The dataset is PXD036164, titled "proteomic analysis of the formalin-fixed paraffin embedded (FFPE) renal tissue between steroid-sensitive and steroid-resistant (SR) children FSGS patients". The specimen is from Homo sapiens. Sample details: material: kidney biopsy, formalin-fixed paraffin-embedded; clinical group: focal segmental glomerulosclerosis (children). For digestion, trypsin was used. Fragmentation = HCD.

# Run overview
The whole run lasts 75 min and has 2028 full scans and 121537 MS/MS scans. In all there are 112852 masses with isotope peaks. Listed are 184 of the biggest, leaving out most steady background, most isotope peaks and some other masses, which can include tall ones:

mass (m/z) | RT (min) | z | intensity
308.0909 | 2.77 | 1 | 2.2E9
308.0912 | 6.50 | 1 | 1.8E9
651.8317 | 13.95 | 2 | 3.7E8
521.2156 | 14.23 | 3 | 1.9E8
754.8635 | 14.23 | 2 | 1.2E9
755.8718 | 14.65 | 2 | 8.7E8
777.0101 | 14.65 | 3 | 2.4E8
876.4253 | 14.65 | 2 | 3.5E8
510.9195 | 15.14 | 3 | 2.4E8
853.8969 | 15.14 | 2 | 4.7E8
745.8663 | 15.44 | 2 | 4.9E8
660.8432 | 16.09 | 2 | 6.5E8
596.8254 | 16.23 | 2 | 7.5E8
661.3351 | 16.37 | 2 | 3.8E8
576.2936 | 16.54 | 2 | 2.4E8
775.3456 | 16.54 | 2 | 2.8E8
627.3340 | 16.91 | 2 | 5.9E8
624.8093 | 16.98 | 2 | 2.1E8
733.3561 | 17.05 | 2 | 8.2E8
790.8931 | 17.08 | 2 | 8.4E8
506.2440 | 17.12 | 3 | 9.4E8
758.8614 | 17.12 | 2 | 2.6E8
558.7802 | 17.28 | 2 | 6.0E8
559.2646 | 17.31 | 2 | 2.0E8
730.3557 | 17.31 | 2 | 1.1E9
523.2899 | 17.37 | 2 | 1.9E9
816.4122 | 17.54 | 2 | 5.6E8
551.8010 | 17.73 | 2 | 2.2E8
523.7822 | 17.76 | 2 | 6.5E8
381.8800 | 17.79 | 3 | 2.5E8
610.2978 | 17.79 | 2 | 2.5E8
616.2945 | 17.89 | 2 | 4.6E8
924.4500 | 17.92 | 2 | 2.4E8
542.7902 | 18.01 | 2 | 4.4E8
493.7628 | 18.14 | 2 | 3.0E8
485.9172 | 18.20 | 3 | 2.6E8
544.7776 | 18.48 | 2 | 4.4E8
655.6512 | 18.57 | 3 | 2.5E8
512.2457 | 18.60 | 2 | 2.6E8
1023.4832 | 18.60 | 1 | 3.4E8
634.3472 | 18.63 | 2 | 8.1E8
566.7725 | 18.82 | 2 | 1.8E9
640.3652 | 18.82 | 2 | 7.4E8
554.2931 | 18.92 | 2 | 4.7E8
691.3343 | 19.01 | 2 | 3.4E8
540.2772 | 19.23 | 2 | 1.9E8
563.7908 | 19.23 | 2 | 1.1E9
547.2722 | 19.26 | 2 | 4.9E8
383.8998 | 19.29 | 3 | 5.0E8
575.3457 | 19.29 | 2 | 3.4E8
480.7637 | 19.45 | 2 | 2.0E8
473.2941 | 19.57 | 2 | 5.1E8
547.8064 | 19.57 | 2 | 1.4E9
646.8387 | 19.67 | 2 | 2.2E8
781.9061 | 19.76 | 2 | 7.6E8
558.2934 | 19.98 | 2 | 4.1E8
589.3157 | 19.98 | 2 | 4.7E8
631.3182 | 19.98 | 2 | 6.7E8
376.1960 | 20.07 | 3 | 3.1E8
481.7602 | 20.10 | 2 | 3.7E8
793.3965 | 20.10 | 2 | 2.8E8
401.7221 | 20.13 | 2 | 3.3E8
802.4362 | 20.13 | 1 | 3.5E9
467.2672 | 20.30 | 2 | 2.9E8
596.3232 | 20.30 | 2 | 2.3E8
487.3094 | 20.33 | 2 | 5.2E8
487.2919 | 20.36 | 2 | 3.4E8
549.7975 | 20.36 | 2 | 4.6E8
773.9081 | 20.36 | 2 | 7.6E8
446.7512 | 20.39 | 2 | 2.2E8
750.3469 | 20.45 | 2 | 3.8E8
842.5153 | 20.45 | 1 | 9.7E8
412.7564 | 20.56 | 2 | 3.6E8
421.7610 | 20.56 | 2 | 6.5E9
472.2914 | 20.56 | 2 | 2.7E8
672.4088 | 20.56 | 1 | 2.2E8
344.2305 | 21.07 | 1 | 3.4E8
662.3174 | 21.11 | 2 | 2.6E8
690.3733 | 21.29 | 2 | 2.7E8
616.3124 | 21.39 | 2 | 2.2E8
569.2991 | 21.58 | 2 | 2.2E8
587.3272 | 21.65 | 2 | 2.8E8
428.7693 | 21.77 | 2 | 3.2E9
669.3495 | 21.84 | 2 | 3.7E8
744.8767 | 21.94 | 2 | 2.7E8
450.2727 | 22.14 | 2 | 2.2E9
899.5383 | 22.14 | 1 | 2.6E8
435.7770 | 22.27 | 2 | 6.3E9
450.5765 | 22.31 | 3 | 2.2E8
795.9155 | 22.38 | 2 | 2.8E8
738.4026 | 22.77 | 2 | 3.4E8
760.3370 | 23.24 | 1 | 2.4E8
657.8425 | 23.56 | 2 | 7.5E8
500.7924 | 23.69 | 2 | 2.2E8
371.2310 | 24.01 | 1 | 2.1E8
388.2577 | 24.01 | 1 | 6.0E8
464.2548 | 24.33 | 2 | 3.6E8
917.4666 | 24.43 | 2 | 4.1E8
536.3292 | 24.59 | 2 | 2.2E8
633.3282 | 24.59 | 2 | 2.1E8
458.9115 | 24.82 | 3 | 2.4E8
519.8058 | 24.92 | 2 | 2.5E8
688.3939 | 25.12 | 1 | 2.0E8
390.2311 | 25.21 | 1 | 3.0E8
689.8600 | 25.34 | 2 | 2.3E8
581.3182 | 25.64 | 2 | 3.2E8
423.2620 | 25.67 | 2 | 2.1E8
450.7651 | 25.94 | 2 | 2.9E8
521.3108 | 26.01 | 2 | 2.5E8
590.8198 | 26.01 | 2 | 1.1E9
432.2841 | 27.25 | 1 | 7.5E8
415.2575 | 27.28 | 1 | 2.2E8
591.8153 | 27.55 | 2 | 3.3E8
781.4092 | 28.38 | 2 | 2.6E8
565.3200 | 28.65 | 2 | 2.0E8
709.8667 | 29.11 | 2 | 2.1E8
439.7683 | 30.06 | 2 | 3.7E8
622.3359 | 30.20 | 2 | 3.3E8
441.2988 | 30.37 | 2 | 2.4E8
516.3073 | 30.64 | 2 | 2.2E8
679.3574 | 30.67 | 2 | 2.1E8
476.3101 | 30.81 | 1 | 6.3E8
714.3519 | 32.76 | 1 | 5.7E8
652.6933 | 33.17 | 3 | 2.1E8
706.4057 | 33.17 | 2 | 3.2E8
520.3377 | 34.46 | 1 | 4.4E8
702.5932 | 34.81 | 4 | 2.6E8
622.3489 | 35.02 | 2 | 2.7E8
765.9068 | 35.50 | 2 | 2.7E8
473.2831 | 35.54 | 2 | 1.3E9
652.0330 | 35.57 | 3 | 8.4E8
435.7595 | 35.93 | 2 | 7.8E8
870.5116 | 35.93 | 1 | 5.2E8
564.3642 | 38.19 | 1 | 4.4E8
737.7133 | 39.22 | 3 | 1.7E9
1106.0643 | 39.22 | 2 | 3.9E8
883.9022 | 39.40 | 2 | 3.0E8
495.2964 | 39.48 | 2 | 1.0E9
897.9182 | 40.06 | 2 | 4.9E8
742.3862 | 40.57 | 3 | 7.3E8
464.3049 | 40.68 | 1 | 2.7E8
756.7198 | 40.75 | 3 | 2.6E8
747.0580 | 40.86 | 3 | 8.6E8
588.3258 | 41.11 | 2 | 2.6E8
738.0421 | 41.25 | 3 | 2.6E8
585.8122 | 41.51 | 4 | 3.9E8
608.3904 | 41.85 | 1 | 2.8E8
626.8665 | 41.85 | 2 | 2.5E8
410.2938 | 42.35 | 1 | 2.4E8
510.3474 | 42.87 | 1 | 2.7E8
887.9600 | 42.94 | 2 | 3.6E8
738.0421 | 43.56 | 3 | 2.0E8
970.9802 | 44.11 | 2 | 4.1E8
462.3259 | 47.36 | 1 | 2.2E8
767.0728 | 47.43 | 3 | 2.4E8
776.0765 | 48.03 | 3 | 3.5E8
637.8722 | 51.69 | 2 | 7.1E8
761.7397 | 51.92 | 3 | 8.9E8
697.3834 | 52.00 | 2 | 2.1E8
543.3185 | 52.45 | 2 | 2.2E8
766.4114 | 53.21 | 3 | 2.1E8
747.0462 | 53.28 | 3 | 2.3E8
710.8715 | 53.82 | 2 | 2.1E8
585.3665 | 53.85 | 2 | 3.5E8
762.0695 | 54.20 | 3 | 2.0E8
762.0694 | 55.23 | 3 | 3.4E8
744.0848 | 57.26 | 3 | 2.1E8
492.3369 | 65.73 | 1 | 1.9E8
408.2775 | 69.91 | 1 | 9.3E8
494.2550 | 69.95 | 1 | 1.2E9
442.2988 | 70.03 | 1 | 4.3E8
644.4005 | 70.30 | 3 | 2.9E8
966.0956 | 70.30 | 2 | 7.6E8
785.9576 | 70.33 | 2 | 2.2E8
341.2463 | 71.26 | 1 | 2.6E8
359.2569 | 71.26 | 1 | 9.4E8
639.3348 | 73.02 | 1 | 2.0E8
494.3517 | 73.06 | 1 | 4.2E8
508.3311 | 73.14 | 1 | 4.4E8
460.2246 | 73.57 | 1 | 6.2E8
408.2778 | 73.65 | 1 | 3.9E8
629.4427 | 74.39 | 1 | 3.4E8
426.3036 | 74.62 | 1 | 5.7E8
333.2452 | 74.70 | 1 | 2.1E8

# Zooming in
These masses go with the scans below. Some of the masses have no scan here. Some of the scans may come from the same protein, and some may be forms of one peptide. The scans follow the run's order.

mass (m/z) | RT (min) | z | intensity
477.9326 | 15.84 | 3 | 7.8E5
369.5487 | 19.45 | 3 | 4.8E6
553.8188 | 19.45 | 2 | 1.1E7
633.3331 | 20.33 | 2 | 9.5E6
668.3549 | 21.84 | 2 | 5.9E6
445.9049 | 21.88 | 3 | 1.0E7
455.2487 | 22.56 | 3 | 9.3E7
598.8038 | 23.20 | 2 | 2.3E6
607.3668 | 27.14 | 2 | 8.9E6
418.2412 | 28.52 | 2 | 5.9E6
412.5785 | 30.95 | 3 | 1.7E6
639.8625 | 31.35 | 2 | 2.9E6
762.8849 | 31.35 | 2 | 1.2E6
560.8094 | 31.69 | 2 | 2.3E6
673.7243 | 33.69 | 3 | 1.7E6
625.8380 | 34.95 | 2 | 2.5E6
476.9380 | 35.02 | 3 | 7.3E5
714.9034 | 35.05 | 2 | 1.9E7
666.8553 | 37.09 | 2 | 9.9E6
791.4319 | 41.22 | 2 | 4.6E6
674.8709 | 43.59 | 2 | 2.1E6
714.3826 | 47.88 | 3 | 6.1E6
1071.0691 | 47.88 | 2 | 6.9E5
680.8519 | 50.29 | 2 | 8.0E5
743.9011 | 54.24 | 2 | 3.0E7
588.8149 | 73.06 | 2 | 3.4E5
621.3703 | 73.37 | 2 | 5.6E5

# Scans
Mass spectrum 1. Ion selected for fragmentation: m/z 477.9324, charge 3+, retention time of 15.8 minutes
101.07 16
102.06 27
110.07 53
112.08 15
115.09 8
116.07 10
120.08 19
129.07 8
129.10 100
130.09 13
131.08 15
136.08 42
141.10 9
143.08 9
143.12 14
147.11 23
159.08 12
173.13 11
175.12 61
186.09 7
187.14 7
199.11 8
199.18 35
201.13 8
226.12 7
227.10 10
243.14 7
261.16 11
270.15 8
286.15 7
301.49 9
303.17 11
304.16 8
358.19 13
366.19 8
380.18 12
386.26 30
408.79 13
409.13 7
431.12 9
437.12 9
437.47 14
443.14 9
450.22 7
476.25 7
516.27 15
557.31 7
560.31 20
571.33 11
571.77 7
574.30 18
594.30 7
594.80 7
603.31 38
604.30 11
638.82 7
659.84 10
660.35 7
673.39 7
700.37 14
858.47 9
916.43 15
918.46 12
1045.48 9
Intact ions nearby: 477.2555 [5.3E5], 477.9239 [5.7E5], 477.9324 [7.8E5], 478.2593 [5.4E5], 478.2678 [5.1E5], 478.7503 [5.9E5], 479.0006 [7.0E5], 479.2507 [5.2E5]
Identified fragments: 147.11 (y1 +K); 261.16 (y2 +N); 131.08 (y2++); 918.46 (y7); 516.27 (y8++ +I); 603.31 (y10++ +SS); 659.84 (y11++ +I); 129.10 (y1-H2O); 130.09 (y1-NH3); 594.30 (y10-H2O++); 594.80 (y10-NH3++); 199.18 (a2); 101.07 (imm(Q)); 102.06 (imm(E))
What it could be: {"IISSIEQK(+14.02)EENK": 0.45, "IISSIE(+14.02)QKEENK": 0.15, "IISSIEQKE(+14.02)ENK": 0.15, "IISSIEQKEE(+14.02)NK": 0.15}
These differ only in where the modification sits.
From: 14-3-3 protein epsilon (YWHAE, P62258)

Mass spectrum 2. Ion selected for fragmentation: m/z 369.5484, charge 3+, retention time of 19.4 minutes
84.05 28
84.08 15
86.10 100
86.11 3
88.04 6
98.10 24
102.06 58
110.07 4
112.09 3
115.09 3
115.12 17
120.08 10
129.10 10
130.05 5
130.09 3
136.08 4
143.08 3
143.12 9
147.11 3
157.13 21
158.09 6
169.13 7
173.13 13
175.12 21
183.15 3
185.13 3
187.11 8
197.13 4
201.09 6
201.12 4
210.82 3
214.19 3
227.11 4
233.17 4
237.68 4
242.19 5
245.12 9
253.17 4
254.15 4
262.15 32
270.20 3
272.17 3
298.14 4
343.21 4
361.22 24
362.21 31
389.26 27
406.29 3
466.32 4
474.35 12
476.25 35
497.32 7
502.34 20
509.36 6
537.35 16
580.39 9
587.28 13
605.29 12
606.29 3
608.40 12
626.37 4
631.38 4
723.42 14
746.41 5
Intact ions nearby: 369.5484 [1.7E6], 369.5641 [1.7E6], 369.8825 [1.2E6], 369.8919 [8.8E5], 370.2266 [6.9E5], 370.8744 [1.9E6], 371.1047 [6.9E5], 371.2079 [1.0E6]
Identified fragments: 175.12 (y1 +R); 262.15 (y2 +S); 361.22 (y3 +V); 476.25 (y4 +D); 605.29 (y5 +E); 242.19 (b2 +K(+14.02)V); 389.26 (b3 +F); 502.34 (b4 +I); 631.38 (b5 +E); 746.41 (b6 +D); 158.09 (y1-NH3); 245.12 (y2-NH3); 343.21 (y3-H2O); 587.28 (y5-H2O); 115.12 (a1); 214.19 (a2); 474.35 (a4); 187.11 (VS internal); 84.05 (imm(E-H2O)); 86.10 (imm(L/I)); 88.04 (imm(D)); 102.06 (imm(E)); 120.08 (imm(F))
What it could be: {"K(+14.02)VFIEDVSR": 0.90}
From: Argininosuccinate synthase (ASS1, P00966)

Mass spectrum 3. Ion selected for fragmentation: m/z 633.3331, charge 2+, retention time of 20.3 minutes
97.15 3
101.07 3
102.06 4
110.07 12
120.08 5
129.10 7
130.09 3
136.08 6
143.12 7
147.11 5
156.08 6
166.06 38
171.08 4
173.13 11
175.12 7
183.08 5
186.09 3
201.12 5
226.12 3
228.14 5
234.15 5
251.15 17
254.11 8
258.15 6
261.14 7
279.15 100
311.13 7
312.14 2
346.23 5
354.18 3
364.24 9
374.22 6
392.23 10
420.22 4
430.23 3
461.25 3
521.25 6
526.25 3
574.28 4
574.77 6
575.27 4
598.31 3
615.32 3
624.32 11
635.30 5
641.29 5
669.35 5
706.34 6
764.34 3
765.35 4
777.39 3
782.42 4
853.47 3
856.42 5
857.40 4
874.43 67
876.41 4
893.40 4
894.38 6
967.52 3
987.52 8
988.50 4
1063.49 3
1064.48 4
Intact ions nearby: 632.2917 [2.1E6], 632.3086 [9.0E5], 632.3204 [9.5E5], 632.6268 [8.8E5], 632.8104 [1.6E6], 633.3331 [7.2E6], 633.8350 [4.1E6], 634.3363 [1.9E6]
Identified fragments: 147.11 (y1 +K); 234.15 (y2 +S); 420.22 (y4 +GE); 521.25 (y5 +T); 635.30 (y6 +N); 706.34 (y7 +A); 777.39 (y8 +A); 874.43 (y9 +P); 987.52 (y10 +I); 166.06 (b1 +(+27.99)-H); 279.15 (b2 +L); 392.23 (b3 +I); 129.10 (y1-H2O); 130.09 (y1-NH3); 856.42 (y9-H2O); 857.40 (y9-NH3); 261.14 (b2-H2O); 374.22 (b3-H2O); 251.15 (a2); 364.24 (a3); 624.32 (precursor-H2O++); 186.09 (AN internal); 354.18 (PAAN internal); 102.06 (imm(E)); 110.07 (imm(H))
What it could be: {"(+27.99)-HLIPAANTGESK": 0.90}
From: 14-3-3 protein epsilon (YWHAE, P62258)

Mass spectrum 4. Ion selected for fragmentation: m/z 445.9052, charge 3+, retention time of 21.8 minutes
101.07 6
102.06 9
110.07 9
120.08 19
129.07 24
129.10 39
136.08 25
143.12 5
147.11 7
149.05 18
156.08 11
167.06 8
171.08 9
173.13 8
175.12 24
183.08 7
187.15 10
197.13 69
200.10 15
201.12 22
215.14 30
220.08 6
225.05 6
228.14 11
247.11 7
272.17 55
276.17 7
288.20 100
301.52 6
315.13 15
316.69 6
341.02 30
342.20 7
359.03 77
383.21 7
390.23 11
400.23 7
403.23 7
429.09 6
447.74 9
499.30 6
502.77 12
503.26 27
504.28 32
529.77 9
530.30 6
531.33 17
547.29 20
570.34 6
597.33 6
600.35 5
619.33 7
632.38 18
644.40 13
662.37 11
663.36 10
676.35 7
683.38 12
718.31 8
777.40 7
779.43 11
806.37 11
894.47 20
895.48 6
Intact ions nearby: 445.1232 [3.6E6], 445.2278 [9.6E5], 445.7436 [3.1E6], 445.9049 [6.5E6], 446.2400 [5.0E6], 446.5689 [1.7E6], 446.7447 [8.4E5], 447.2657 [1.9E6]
Identified fragments: 175.12 (y1 +R); 288.20 (y2 +L); 403.23 (y3 +D); 504.28 (y4 +T); 632.38 (y5 +K); 316.69 (y5++); 779.43 (y6 +F); 390.23 (y6++); 894.47 (y7 +D); 447.74 (y7++); 547.29 (y9++ +AQ); 502.77 (y8-H2O++); 503.26 (y8-NH3++); 102.06 (a1); 215.14 (a2); 315.13 (AQD internal); 101.07 (imm(Q)); 120.08 (imm(F))
What it could be: {"EIAQDFKTDLR": 0.99}
From: Histone H3.3 (H3-3A, P84243) (or a close relative)

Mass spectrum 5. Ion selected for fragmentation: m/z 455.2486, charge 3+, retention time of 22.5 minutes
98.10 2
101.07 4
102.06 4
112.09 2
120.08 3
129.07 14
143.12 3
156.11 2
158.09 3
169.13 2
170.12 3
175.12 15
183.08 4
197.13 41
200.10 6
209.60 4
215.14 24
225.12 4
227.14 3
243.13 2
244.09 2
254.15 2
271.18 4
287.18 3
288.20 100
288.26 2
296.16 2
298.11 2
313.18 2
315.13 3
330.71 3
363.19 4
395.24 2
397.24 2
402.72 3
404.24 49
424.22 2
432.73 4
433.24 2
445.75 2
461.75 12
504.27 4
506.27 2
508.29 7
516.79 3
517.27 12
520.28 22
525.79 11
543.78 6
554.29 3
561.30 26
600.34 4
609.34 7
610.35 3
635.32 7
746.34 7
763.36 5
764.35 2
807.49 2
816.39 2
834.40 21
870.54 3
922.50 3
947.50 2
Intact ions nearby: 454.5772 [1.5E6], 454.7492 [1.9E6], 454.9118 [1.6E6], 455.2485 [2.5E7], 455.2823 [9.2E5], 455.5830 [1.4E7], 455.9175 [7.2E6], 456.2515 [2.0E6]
Identified fragments: nothing assigned
What it could be: no reliable match

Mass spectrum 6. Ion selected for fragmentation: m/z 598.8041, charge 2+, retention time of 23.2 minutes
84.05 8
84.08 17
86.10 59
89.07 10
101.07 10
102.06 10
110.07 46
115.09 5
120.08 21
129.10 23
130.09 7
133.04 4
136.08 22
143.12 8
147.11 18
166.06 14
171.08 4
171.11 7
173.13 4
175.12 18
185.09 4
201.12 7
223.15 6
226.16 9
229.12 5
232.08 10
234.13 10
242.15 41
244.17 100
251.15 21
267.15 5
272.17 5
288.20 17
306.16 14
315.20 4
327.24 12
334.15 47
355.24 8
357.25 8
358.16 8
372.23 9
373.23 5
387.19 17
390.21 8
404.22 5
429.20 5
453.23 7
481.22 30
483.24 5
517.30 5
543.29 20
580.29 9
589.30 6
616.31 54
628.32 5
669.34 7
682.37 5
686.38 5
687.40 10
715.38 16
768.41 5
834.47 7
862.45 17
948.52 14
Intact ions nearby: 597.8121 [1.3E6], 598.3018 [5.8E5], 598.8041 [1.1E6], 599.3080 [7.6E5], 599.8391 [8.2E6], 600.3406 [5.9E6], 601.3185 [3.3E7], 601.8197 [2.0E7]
Identified fragments: 175.12 (y1 +R); 288.20 (y2 +I); 669.34 (y5 +HED); 768.41 (y6 +V); 229.12 (b2 +(+27.99)-SI); 358.16 (b3 +E); 429.20 (b4 +A); 201.12 (a2); 84.05 (imm(E-H2O)); 86.10 (imm(L/I)); 102.06 (imm(E)); 110.07 (imm(H))
What it could be: {"(+27.99)-SIEAVHEDIR": 0.35, "S(+27.99)IEAVHEDIR": 0.05}
These differ only in where the modification sits.
From: Thymidylate kinase (DTYMK, P23919), if the peptide is right

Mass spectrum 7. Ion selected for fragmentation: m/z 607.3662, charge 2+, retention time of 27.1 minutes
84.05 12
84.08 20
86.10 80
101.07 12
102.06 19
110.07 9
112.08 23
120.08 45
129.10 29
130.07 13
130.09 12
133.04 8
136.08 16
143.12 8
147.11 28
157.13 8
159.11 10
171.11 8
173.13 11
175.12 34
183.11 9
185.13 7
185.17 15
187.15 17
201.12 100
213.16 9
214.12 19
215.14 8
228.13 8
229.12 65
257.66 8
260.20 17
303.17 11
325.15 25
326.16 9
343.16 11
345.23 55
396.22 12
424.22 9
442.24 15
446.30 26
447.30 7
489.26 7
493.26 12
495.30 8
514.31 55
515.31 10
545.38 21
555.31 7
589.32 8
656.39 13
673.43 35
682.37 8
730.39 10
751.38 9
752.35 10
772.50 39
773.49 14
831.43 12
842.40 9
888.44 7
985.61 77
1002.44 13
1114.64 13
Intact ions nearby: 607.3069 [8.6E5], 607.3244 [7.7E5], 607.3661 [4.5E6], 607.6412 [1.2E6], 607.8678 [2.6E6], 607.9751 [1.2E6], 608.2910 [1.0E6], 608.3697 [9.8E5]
Identified fragments: 147.11 (y1 +K); 260.20 (y2 +L); 446.30 (y4 +SV); 545.38 (y5 +V); 673.43 (y6 +Q); 772.50 (y7 +V); 985.61 (y9 +GK(+27.99)); 1114.64 (y10 +E); 229.12 (b2 +VE); 442.24 (b4 +GK(+27.99)); 129.10 (y1-H2O); 130.09 (y1-NH3); 656.39 (y6-NH3); 424.22 (b4-H2O); 201.12 (a2); 185.17 (VL-CO internal); 213.16 (VL internal); 214.12 (GK(+27.99) internal); 228.13 (VQ internal); 325.15 (EGK(+27.99)-H2O internal); 343.16 (EGK(+27.99) internal); 84.05 (imm(E-H2O)); 84.08 (imm(K-NH3)); 86.10 (imm(L/I)); 101.07 (imm(Q)); 102.06 (imm(E))
What it could be: {"VEGK(+27.99)VQVSVLK": 0.90}
From: Argininosuccinate synthase (ASS1, P00966)

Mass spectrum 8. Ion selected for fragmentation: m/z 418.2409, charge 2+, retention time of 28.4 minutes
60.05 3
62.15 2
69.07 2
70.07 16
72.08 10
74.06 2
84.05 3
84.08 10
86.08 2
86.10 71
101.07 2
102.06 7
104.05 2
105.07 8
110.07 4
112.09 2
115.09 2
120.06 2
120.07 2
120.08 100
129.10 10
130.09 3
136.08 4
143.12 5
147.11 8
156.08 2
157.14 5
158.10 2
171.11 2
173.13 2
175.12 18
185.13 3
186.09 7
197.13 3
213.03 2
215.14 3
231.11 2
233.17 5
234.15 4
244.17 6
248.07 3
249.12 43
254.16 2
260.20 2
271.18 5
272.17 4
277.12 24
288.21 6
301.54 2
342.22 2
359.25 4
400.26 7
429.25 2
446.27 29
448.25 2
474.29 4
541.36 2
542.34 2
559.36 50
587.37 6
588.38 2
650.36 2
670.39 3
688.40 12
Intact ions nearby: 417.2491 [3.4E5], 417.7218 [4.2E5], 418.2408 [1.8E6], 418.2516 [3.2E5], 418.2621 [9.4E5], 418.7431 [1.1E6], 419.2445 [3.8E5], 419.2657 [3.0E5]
Identified fragments: 175.12 (y1 +R); 288.21 (y2 +I); 359.25 (y3 +A); 446.27 (y4 +S); 559.36 (y5 +I); 688.40 (y6 +E); 277.12 (b2 +FE); 158.10 (y1-NH3); 271.18 (y2-NH3); 342.22 (y3-NH3); 429.25 (y4-NH3); 542.34 (y5-NH3); 670.39 (y6-H2O); 249.12 (a2); 157.14 (AI-CO internal); 185.13 (AI internal); 60.05 (imm(S)); 84.05 (imm(E-H2O)); 86.10 (imm(L/I)); 102.06 (imm(E)); 112.09 (imm(R-NH3)); 120.08 (imm(F))
What it could be: {"FEISAIR": 0.99}
From: Phosphopentomutase (PGM2, Q96G03)

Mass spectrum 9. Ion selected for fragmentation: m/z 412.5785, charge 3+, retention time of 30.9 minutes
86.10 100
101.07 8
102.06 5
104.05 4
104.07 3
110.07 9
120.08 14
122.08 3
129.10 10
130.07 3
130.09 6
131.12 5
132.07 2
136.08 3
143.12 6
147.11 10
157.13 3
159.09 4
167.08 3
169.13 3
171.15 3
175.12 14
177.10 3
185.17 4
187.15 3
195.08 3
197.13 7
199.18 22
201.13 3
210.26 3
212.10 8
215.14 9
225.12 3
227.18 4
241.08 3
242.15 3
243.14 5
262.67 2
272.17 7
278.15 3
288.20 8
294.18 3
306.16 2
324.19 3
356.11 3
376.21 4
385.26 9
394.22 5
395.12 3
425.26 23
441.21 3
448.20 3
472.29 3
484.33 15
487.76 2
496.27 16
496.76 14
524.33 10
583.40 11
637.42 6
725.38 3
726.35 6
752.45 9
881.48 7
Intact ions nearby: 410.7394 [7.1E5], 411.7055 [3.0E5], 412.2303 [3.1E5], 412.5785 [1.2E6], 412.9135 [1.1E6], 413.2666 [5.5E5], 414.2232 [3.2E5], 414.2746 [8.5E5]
Identified fragments: 175.12 (y1 +R); 288.20 (y2 +I); 425.26 (y3 +H); 524.33 (y4 +V); 262.67 (y4++); 637.42 (y5 +L); 752.45 (y6 +D); 881.48 (y7 +E); 227.18 (b2 +LL); 496.27 (y8-H2O++); 496.76 (y8-NH3++); 199.18 (a2); 86.10 (imm(L/I)); 101.07 (imm(Q)); 102.06 (imm(E)); 110.07 (imm(H))
What it could be: {"LLQEDLVHIR": 0.99}
From: Pleckstrin homology domain-containing family A member 7 (PLEKHA7, Q6IQ23)

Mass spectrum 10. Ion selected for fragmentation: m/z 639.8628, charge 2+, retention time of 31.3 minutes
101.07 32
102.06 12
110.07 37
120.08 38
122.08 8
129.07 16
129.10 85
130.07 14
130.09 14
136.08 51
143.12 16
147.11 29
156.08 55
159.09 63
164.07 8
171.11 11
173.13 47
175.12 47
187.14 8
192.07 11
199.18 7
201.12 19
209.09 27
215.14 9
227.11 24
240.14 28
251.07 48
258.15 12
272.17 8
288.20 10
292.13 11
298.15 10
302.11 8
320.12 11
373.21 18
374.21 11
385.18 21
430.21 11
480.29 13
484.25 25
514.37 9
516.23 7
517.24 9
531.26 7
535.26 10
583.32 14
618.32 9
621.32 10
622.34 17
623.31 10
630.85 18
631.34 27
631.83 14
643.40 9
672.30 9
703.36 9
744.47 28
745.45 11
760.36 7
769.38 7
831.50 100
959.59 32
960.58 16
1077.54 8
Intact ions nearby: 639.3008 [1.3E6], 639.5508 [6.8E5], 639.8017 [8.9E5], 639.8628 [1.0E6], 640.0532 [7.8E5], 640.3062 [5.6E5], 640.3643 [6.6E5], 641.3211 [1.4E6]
Identified fragments: 175.12 (y1 +R); 288.20 (y2 +I); 514.37 (y4 +LL); 744.47 (y6 +TE); 831.50 (y7 +S); 959.59 (y8 +K); 480.29 (y8++); 192.07 (b1 +(+27.99)-Y); 320.12 (b2 +Q); 535.26 (b4 +KS); 302.11 (b2-H2O); 430.21 (b3-H2O); 517.24 (b4-H2O); 164.07 (a1); 292.13 (a2); 630.85 (precursor-H2O++); 631.34 (precursor-NH3++); 101.07 (imm(Q)); 102.06 (imm(E)); 136.08 (imm(Y))
What it could be: {"(+27.99)-YQKSTELLIR": 0.90}
From: Histone H3.3 (H3-3A, P84243) (or a close relative)

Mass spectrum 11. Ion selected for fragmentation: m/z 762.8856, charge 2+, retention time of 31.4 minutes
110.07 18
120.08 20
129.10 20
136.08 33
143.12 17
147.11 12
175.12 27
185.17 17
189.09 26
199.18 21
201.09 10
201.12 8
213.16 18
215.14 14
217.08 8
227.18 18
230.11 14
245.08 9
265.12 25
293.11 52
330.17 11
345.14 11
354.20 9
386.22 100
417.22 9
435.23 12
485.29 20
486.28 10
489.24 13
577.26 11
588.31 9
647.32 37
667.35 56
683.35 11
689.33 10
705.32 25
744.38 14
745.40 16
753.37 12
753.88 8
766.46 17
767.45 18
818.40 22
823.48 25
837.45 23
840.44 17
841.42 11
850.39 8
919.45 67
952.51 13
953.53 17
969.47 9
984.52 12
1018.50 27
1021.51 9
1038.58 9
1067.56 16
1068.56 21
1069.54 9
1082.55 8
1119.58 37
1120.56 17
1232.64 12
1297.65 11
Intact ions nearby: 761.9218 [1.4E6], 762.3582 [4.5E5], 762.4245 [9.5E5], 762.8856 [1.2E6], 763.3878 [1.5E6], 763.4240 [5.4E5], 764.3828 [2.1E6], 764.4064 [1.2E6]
Identified fragments: 175.12 (y1 +R); 417.22 (y4 +AGN); 577.26 (y5 +C(+57.02)); 705.32 (y6 +Q); 818.40 (y7 +L); 919.45 (y8 +T); 1018.50 (y9 +V); 1119.58 (y10 +T); 1232.64 (y11 +I); 293.11 (b2 +YE); 489.24 (b4-H2O); 588.31 (b5-H2O); 265.12 (a2); 753.88 (precursor-H2O++); 136.08 (imm(Y))
What it could be: {"YEITVTLQC(+57.02)AGNR": 0.99}
From: Sulfite oxidase, mitochondrial (SUOX, P51687)
Apparently also in the isolation window: LLTQDEGPALVPGGR (2+, m/z 761.92): 227.18 (b2); 386.22 (y4); 485.29 (y5); 766.46 (y8); 823.48 (y9); 1067.56 (y11)

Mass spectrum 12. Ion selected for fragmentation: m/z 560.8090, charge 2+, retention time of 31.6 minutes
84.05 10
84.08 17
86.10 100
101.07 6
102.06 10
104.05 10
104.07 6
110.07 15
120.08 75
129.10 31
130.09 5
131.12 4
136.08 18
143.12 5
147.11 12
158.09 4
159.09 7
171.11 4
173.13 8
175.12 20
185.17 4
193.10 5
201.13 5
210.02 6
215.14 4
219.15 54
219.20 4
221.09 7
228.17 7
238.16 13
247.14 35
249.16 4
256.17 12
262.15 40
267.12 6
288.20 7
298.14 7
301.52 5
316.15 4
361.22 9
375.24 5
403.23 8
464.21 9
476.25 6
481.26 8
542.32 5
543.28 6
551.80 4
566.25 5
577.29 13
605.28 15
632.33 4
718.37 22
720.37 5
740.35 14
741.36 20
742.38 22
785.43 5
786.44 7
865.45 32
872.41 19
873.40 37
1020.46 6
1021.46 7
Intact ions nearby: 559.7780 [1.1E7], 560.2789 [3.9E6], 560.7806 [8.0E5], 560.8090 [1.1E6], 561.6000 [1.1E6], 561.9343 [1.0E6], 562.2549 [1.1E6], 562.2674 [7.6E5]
Identified fragments: 175.12 (y1 +R); 262.15 (y2 +S); 361.22 (y3 +V); 476.25 (y4 +D); 605.28 (y5 +E); 718.37 (y6 +I); 865.45 (y7 +F); 256.17 (b2 +K(+27.99)V); 403.23 (b3 +F); 158.09 (y1-NH3); 238.16 (b2-H2O); 742.38 (b6-H2O); 129.10 (a1); 228.17 (a2); 375.24 (a3); 551.80 (precursor-H2O++); 219.15 (VF-CO internal); 247.14 (VF internal); 84.05 (imm(E-H2O)); 86.10 (imm(L/I)); 102.06 (imm(E)); 120.08 (imm(F))
What it could be: {"K(+27.99)VFIEDVSR": 0.25, "(+27.99)-KVFIEDVSR": 0.20}
These differ only in where the modification sits.
From: Argininosuccinate synthase (ASS1, P00966), if the peptide is right

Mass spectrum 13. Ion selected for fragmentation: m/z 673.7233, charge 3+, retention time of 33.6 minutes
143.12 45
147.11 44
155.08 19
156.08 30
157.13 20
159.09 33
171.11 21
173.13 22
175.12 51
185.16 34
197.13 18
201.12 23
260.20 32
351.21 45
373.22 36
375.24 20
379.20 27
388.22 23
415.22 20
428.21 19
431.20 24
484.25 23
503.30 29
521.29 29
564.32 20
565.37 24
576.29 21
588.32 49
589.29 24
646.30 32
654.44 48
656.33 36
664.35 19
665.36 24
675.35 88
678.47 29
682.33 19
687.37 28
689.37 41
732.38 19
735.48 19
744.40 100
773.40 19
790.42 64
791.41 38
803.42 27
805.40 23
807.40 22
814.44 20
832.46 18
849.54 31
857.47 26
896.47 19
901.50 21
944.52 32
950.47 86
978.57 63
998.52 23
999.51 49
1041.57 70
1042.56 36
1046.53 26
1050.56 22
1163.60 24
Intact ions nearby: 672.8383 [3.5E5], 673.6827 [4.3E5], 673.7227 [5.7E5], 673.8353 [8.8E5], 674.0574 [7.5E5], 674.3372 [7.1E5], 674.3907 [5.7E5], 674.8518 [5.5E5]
Identified fragments: 175.12 (y1 +R); 373.22 (y3 +PT); 588.32 (y5 +SQ); 687.37 (y6 +V); 744.40 (y7 +G); 944.52 (y9 +SL); 1041.57 (y10 +P); 521.29 (y10++); 565.37 (b5); 678.47 (b6 +I); 735.48 (b7 +G); 849.54 (b8 +N); 978.57 (b9 +E); 484.25 (y4-NH3)
What it could be: {"VRPVLIGNEPSLGVSQPTR": 0.99}
From: Branched-chain-amino-acid aminotransferase, mitochondrial (BCAT2, O15382)

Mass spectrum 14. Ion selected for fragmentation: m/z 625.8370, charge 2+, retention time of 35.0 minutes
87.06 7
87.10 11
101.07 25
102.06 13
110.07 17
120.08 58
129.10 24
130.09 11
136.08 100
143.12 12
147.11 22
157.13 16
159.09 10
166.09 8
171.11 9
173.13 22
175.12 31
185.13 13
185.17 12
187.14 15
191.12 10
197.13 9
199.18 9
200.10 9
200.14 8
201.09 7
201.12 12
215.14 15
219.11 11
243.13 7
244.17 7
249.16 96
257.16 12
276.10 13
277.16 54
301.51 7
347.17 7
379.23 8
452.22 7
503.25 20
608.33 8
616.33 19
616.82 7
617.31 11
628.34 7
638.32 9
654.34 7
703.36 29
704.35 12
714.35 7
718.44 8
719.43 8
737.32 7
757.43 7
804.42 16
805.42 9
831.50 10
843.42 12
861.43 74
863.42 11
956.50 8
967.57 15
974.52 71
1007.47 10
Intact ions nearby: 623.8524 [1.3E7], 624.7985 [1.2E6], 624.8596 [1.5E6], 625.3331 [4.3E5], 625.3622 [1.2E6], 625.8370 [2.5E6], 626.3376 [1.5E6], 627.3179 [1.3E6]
Identified fragments: 276.10 (y2 +PC(+57.02)); 503.25 (y4 +AR); 616.33 (y5 +L); 703.36 (y6 +S); 861.43 (y8 +GT); 974.52 (y9 +L); 277.16 (b2 +YL); 843.42 (y8-H2O); 956.50 (y9-H2O); 249.16 (a2); 143.12 (LG-CO internal); 157.13 (LA-CO internal); 171.11 (LG internal); 173.13 (SL-CO internal); 185.13 (LA internal); 201.12 (SL internal); 136.08 (imm(Y))
What it could be: {"YLLGTSLARPC(+57.02)": 0.99}
From: Argininosuccinate synthase (ASS1, P00966)

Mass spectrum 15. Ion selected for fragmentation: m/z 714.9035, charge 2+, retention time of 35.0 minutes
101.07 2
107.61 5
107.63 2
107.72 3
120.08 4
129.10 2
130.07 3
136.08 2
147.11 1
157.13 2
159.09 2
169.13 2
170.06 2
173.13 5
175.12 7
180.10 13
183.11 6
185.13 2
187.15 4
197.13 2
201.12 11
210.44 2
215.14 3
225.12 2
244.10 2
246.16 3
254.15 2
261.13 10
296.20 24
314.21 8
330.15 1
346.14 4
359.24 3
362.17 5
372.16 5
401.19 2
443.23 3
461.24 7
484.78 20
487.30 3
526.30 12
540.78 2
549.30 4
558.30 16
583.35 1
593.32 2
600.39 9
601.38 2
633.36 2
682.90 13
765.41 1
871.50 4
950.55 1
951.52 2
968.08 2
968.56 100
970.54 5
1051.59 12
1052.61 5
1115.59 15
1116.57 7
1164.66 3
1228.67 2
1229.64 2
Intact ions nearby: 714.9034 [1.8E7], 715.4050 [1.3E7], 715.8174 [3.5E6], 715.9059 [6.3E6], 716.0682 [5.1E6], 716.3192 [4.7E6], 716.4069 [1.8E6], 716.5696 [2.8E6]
Identified fragments: 175.12 (y1 +R); 246.16 (y2 +A); 359.24 (y3 +L); 487.30 (y4 +Q); 600.39 (y5 +I); 871.50 (y7 +K(+27.99)D); 968.56 (y8 +P); 484.78 (y8++); 1115.59 (y9 +M(+15.99)); 1228.67 (y10 +I); 201.12 (b2 +VT); 314.21 (b3 +I); 461.24 (b4 +M(+15.99)); 558.30 (b5 +P); 950.55 (y8-H2O); 951.52 (y8-NH3); 549.30 (y9-H2O++); 183.11 (b2-H2O); 296.20 (b3-H2O); 443.23 (b4-H2O); 173.13 (a2); 682.90 (precursor-CH4SO++); 157.13 (LA-CO internal); 185.13 (LA internal); 187.15 (TI-CO internal); 197.13 (TI-H2O internal); 215.14 (TI internal); 261.13 (IM(+15.99) internal); 362.17 (TIM(+15.99) internal); 401.19 (M(+15.99)PK(+27.99) internal); 101.07 (imm(Q))
What it could be: {"VTIM(+15.99)PK(+27.99)DIQLAR": 0.90}
From: Histone H3.3 (H3-3A, P84243) (or a close relative)

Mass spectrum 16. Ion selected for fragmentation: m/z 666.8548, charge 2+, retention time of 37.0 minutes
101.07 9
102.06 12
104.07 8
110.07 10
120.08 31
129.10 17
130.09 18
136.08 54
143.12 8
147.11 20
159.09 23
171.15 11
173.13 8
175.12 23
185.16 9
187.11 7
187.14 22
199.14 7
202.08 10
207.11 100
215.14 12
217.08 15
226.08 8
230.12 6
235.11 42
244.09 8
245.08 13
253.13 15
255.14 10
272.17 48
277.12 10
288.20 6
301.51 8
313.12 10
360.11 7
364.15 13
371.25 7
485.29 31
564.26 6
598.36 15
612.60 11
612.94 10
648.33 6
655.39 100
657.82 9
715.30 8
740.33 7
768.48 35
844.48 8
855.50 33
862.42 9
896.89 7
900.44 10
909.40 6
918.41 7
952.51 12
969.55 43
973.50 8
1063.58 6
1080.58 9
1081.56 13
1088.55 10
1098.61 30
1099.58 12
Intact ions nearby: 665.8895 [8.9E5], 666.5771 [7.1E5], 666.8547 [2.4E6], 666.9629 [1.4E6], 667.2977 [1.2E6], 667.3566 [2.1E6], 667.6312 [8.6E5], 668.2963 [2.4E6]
Identified fragments: 175.12 (y1 +R); 272.17 (y2 +P); 371.25 (y3 +V); 485.29 (y4 +N); 598.36 (y5 +I); 655.39 (y6 +G); 768.48 (y7 +L); 855.50 (y8 +S); 969.55 (y9 +N); 235.11 (b2 +SF); 364.15 (b3 +E); 255.14 (y2-NH3); 1080.58 (y10-H2O); 207.11 (a2); 202.08 (NS internal); 244.09 (EN internal); 277.12 (FE internal); 102.06 (imm(E)); 120.08 (imm(F))
What it could be: {"SFENSLGINVPR": 0.99}
From: UTP--glucose-1-phosphate uridylyltransferase (UGP2, Q16851)

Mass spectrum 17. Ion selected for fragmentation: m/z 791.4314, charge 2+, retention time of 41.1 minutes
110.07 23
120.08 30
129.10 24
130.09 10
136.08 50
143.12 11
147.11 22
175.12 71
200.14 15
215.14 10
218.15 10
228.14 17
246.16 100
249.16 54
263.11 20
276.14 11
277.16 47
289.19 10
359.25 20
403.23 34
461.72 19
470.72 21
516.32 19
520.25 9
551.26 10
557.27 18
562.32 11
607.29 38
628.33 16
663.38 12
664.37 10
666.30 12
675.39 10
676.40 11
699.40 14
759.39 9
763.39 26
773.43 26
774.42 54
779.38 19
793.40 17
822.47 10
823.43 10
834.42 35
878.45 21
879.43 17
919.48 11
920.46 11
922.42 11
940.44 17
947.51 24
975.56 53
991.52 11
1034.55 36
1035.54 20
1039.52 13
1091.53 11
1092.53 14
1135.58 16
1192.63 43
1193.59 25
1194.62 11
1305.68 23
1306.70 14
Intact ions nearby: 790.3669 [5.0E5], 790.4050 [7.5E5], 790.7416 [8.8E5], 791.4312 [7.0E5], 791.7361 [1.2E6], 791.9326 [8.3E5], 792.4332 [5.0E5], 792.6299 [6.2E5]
Compared with scan 14, the neutral mass is about 331.19 Da heavier. Recurring here: scan 14's b2. Shifted by that mass: that scan's y2 to 607.29 (y5 here), y4 to 834.42 (y7 here), y5 to 947.51 (y8 here), y6 to 1034.55 (y9 here), y8 to 1192.63 (y11 here).
Identified fragments: 175.12 (y1 +R); 246.16 (y2 +A); 607.29 (y5 +PC(+47.98)I); 763.39 (y6 +R); 834.42 (y7 +A); 947.51 (y8 +L); 1034.55 (y9 +S); 1135.58 (y10 +T); 1192.63 (y11 +G); 1305.68 (y12 +L); 277.16 (b2 +YL); 975.56 (b9); 249.16 (a2); 136.08 (imm(Y))
What it could be: {"YLLGTSLARPC(+47.98)IAR": 0.85}
From: Argininosuccinate synthase (ASS1, P00966)

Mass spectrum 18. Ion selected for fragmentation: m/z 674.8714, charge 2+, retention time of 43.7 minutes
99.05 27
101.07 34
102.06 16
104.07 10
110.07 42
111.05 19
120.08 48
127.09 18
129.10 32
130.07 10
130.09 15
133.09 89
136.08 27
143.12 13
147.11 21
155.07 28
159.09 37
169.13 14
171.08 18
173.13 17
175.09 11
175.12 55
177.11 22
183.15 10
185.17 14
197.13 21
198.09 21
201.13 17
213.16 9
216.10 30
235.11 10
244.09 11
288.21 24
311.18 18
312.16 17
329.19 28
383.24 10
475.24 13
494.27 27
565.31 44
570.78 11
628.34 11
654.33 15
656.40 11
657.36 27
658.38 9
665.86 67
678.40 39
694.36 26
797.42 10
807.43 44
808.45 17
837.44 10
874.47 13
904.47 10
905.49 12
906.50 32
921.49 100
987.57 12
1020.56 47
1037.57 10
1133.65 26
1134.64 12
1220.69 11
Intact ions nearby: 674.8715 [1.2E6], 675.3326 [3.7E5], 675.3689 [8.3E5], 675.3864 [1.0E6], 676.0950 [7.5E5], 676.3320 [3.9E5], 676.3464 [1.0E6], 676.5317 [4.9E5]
Identified fragments: 175.12 (y1 +R); 494.27 (y4 +FTA); 565.31 (y5 +A); 678.40 (y6 +L); 807.43 (y7 +E); 921.49 (y8 +N); 1020.56 (y9 +V); 1133.65 (y10 +L); 1220.69 (y11 +S); 216.10 (b2 +QS); 329.19 (b3 +L); 904.47 (y8-NH3); 198.09 (b2-H2O); 311.18 (b3-H2O); 312.16 (b3-NH3); 837.44 (b8-H2O); 101.07 (a1); 665.86 (precursor-H2O++); 173.13 (SL-CO internal); 185.17 (LV-CO internal); 201.13 (SL internal); 213.16 (LV internal); 244.09 (NE internal); 102.06 (imm(E)); 120.08 (imm(F))
What it could be: {"QSLVNELAFTAR": 0.99}
From: Delta(3,5)-Delta(2,4)-dienoyl-CoA isomerase, mitochondrial (ECH1, Q13011)

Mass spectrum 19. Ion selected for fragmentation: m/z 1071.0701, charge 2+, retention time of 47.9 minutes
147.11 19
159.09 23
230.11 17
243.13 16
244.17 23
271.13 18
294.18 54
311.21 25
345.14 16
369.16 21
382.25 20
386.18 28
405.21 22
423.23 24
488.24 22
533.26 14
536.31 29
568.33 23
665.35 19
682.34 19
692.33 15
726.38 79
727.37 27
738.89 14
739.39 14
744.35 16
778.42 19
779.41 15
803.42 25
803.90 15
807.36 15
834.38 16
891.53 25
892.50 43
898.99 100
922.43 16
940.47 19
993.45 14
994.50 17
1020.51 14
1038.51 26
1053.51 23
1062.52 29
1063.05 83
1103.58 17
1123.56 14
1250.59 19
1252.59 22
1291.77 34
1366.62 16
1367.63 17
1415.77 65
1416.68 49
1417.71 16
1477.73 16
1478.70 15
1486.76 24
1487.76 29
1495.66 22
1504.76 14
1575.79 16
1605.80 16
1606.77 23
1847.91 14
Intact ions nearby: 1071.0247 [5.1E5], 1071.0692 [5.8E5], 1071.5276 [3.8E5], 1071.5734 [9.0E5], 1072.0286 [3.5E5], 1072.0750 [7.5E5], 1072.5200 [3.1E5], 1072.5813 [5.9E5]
Identified fragments: 147.11 (y1 +K); 294.18 (y2 +F); 423.23 (y3 +E); 536.31 (y4 +I); 665.35 (y5 +E); 891.53 (y7 +IL); 1103.58 (y9 +PD); 1486.76 (y13); 898.99 (y16++ +PAK(+14.02)); 230.11 (b2 +TQ); 345.14 (b3 +D); 726.38 (b7); 1038.51 (b10 +PNT); 1250.59 (b12 +PD); 682.34 (b13++ +I); 738.89 (b14++ +L); 1605.80 (b15 +E); 803.42 (b15++); 1847.91 (b17 +IE); 405.21 (y3-H2O); 1020.51 (b10-H2O); 382.25 (PAK(+14.02)A internal); 739.39 (b14++ M+1); 1487.76 (y13 M+1)
What it could be: {"TQDPAK(+14.02)APNTPDILEIEFK": 0.85}
From: Argininosuccinate synthase (ASS1, P00966)

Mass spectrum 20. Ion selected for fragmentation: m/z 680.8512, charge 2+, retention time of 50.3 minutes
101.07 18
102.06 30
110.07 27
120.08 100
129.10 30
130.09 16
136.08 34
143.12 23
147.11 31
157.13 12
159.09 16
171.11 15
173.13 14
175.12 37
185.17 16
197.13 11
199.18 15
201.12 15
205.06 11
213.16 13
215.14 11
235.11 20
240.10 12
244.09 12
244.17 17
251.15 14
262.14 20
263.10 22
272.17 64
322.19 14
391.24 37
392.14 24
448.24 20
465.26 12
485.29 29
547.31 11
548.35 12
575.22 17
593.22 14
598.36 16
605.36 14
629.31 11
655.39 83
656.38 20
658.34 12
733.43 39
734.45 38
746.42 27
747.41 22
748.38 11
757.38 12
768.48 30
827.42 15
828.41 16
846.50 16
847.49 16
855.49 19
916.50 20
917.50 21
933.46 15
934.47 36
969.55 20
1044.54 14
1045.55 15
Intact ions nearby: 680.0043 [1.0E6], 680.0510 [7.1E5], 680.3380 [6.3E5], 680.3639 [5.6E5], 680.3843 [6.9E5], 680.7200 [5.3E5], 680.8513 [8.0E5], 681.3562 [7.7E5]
Against scan 16, the neutral mass is about 27.99 Da heavier. Recurring here: that scan's y1, y2, y4, y5, y6, y7, y8 and y9. Shifted by that mass: scan 16's b2 to 263.10, b3 to 392.14.
Identified fragments: 175.12 (y1 +R); 272.17 (y2 +P); 485.29 (y4 +NV); 598.36 (y5 +I); 655.39 (y6 +G); 768.48 (y7 +L); 855.49 (y8 +S); 969.55 (y9 +N); 263.10 (b2 +(+27.99)-SF); 392.14 (b3 +E); 593.22 (b5 +NS); 575.22 (b5-H2O); 235.11 (a2); 102.06 (imm(E)); 120.08 (imm(F))
What it could be: {"(+27.99)-SFENSLGINVPR": 0.85}
From: UTP--glucose-1-phosphate uridylyltransferase (UGP2, Q16851)

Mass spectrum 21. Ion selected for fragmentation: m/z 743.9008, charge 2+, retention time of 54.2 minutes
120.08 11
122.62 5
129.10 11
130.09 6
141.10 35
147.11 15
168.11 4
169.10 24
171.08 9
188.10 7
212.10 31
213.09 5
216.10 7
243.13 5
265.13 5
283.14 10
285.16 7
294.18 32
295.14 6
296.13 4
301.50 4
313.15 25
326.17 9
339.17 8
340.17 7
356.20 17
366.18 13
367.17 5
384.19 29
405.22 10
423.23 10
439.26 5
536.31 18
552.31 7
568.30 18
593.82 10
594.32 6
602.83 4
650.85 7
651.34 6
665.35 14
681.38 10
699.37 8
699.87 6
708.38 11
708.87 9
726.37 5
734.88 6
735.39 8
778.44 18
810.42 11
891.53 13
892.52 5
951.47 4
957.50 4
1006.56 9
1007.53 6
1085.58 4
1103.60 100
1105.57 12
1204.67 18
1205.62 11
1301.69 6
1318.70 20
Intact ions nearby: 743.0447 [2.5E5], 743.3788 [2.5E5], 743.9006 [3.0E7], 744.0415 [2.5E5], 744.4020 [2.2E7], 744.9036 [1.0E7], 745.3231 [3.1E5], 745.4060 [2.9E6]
Compared with scan 19, the neutral mass is about 654.34 Da lighter. The peaks in common include scan 19's y1, y2, y3, y4, y5 and y7. Moved by the same mass: that scan's b15 to 951.47 (b9 here).
Identified fragments: 147.11 (y1 +K); 294.18 (y2 +F); 423.23 (y3 +E); 536.31 (y4 +I); 665.35 (y5 +E); 778.44 (y6 +L); 891.53 (y7 +I); 1006.56 (y8 +D); 1103.60 (y9 +P); 552.31 (y9++); 1204.67 (y10 +T); 602.83 (y10++); 1318.70 (y11 +N); 708.38 (y12++ +P); 169.10 (b2 +AP); 283.14 (b3 +N); 384.19 (b4 +T); 951.47 (b9); 129.10 (y1-H2O); 130.09 (y1-NH3); 405.22 (y3-H2O); 593.82 (y10-H2O++); 594.32 (y10-NH3++); 650.85 (y11-H2O++); 651.34 (y11-NH3++); 699.37 (y12-H2O++); 699.87 (y12-NH3++); 265.13 (b3-H2O); 366.18 (b4-H2O); 141.10 (a2); 356.20 (a4); 735.39 (precursor-NH3++); 188.10 (NT-CO internal); 212.10 (PN internal); 216.10 (NT internal); 243.13 (LE internal); 295.14 (PNT-H2O internal); 313.15 (PNT internal); 326.17 (PDI internal); 568.30 (PDILE internal); 681.38 (PDILEI internal); 120.08 (imm(F))
What it could be: {"APNTPDILEIEFK": 0.99}
From: Argininosuccinate synthase (ASS1, P00966)

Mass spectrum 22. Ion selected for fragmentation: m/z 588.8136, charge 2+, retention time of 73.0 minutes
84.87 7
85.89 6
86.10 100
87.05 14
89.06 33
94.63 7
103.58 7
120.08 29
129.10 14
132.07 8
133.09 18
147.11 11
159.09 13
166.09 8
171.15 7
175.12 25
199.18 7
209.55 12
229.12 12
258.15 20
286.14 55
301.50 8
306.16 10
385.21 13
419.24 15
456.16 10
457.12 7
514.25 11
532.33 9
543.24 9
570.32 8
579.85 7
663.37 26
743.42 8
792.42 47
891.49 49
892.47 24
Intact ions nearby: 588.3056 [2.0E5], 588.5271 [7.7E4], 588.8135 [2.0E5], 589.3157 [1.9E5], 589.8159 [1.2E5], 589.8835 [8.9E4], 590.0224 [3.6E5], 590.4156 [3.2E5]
Identified fragments: 175.12 (y1 +R); 306.16 (y2 +M); 419.24 (y3 +I); 532.33 (y4 +L); 663.37 (y5 +M); 792.42 (y6 +E); 891.49 (y7 +V); 286.14 (b3 +(+27.99)-SAV); 385.21 (b4 +V); 514.25 (b5 +E); 258.15 (a3); 229.12 (VE internal); 86.10 (imm(L/I))
What it could be: {"(+27.99)-SAVVEMLIMR": 0.90}
From: Scaffold protein ILK (ILK, Q13418)

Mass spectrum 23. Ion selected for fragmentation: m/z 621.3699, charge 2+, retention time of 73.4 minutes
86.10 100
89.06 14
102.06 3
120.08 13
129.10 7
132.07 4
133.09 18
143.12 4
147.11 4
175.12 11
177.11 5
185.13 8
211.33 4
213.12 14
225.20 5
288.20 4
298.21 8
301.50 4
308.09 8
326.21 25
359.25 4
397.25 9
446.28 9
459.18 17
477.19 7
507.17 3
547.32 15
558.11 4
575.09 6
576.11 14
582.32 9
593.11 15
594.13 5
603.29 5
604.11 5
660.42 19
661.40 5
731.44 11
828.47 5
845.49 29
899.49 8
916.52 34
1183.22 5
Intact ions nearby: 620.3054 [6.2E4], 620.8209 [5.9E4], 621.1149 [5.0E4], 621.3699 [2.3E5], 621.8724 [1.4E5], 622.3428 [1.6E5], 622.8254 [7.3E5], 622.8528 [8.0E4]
Identified fragments: 175.12 (y1 +R); 288.20 (y2 +L); 446.28 (y4 +SA); 547.32 (y5 +T); 660.42 (y6 +L); 731.44 (y7 +A); 845.49 (y8 +N); 916.52 (y9 +A); 213.12 (b2 +(+27.99)-AL); 326.21 (b3 +L); 397.25 (b4 +A); 582.32 (b6 +NA); 828.47 (y8-NH3); 899.49 (y9-NH3); 185.13 (a2); 298.21 (a3); 86.10 (imm(L/I))
What it could be: {"(+27.99)-ALLANALTSALR": 0.85}
From: Transmembrane protein 33 (TMEM33, P57088)

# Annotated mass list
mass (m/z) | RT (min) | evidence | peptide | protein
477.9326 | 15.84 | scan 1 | IISSIEQK(+14.02)EENK (site uncertain) | YWHAE
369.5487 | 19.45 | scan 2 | K(+14.02)VFIEDVSR | ASS1
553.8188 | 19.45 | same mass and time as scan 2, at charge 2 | K(+14.02)VFIEDVSR | ASS1
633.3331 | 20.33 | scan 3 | (+27.99)-HLIPAANTGESK | YWHAE
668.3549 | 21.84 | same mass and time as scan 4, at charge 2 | EIAQDFKTDLR | H3-3A (or a close relative)
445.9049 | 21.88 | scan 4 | EIAQDFKTDLR | H3-3A (or a close relative)
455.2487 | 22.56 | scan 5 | unlabelled | -
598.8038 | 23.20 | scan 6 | (+27.99)-SIEAVHEDIR (only a guess) | DTYMK, if the peptide is right
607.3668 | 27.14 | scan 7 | VEGK(+27.99)VQVSVLK | ASS1
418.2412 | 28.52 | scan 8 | FEISAIR | PGM2
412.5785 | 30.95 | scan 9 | LLQEDLVHIR | PLEKHA7
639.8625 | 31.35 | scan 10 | (+27.99)-YQKSTELLIR | H3-3A (or a close relative)
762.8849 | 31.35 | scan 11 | YEITVTLQC(+57.02)AGNR | SUOX
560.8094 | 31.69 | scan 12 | K(+27.99)VFIEDVSR (only a guess) | ASS1, if the peptide is right
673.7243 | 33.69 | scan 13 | VRPVLIGNEPSLGVSQPTR | BCAT2
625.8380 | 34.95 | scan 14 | YLLGTSLARPC(+57.02) | ASS1
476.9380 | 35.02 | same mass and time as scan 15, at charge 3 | VTIM(+15.99)PK(+27.99)DIQLAR | H3-3A (or a close relative)
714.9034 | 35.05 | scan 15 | VTIM(+15.99)PK(+27.99)DIQLAR | H3-3A (or a close relative)
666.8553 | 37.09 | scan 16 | SFENSLGINVPR | UGP2
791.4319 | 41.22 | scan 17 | YLLGTSLARPC(+47.98)IAR | ASS1
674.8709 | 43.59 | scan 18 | QSLVNELAFTAR | ECH1
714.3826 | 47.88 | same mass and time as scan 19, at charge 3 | TQDPAK(+14.02)APNTPDILEIEFK | ASS1
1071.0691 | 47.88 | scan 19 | TQDPAK(+14.02)APNTPDILEIEFK | ASS1
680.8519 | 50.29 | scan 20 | (+27.99)-SFENSLGINVPR | UGP2
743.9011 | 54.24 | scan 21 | APNTPDILEIEFK | ASS1
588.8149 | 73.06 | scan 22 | (+27.99)-SAVVEMLIMR | ILK
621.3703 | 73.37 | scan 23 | (+27.99)-ALLANALTSALR | TMEM33

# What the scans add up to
- Scans 1 and 3: 2 peptides of 14-3-3 protein epsilon (YWHAE, P62258). These scans cover residues 62-73 and 107-118 of its 255 residues.
- Scans 2, 7, 14, 17, 19 and 21: 6 peptides of Argininosuccinate synthase (ASS1, P00966). These scans cover residues 58-66, 87-100, 210-228 and 345-355 of its 412 residues. Scan 12 may belong here too.
- Scans 4, 10 and 15: 3 peptides of Histone H3.3 (H3-3A, P84243). These scans cover residues 55-64, 74-84 and 118-129 of its 136 residues. Each could also come from a close relative.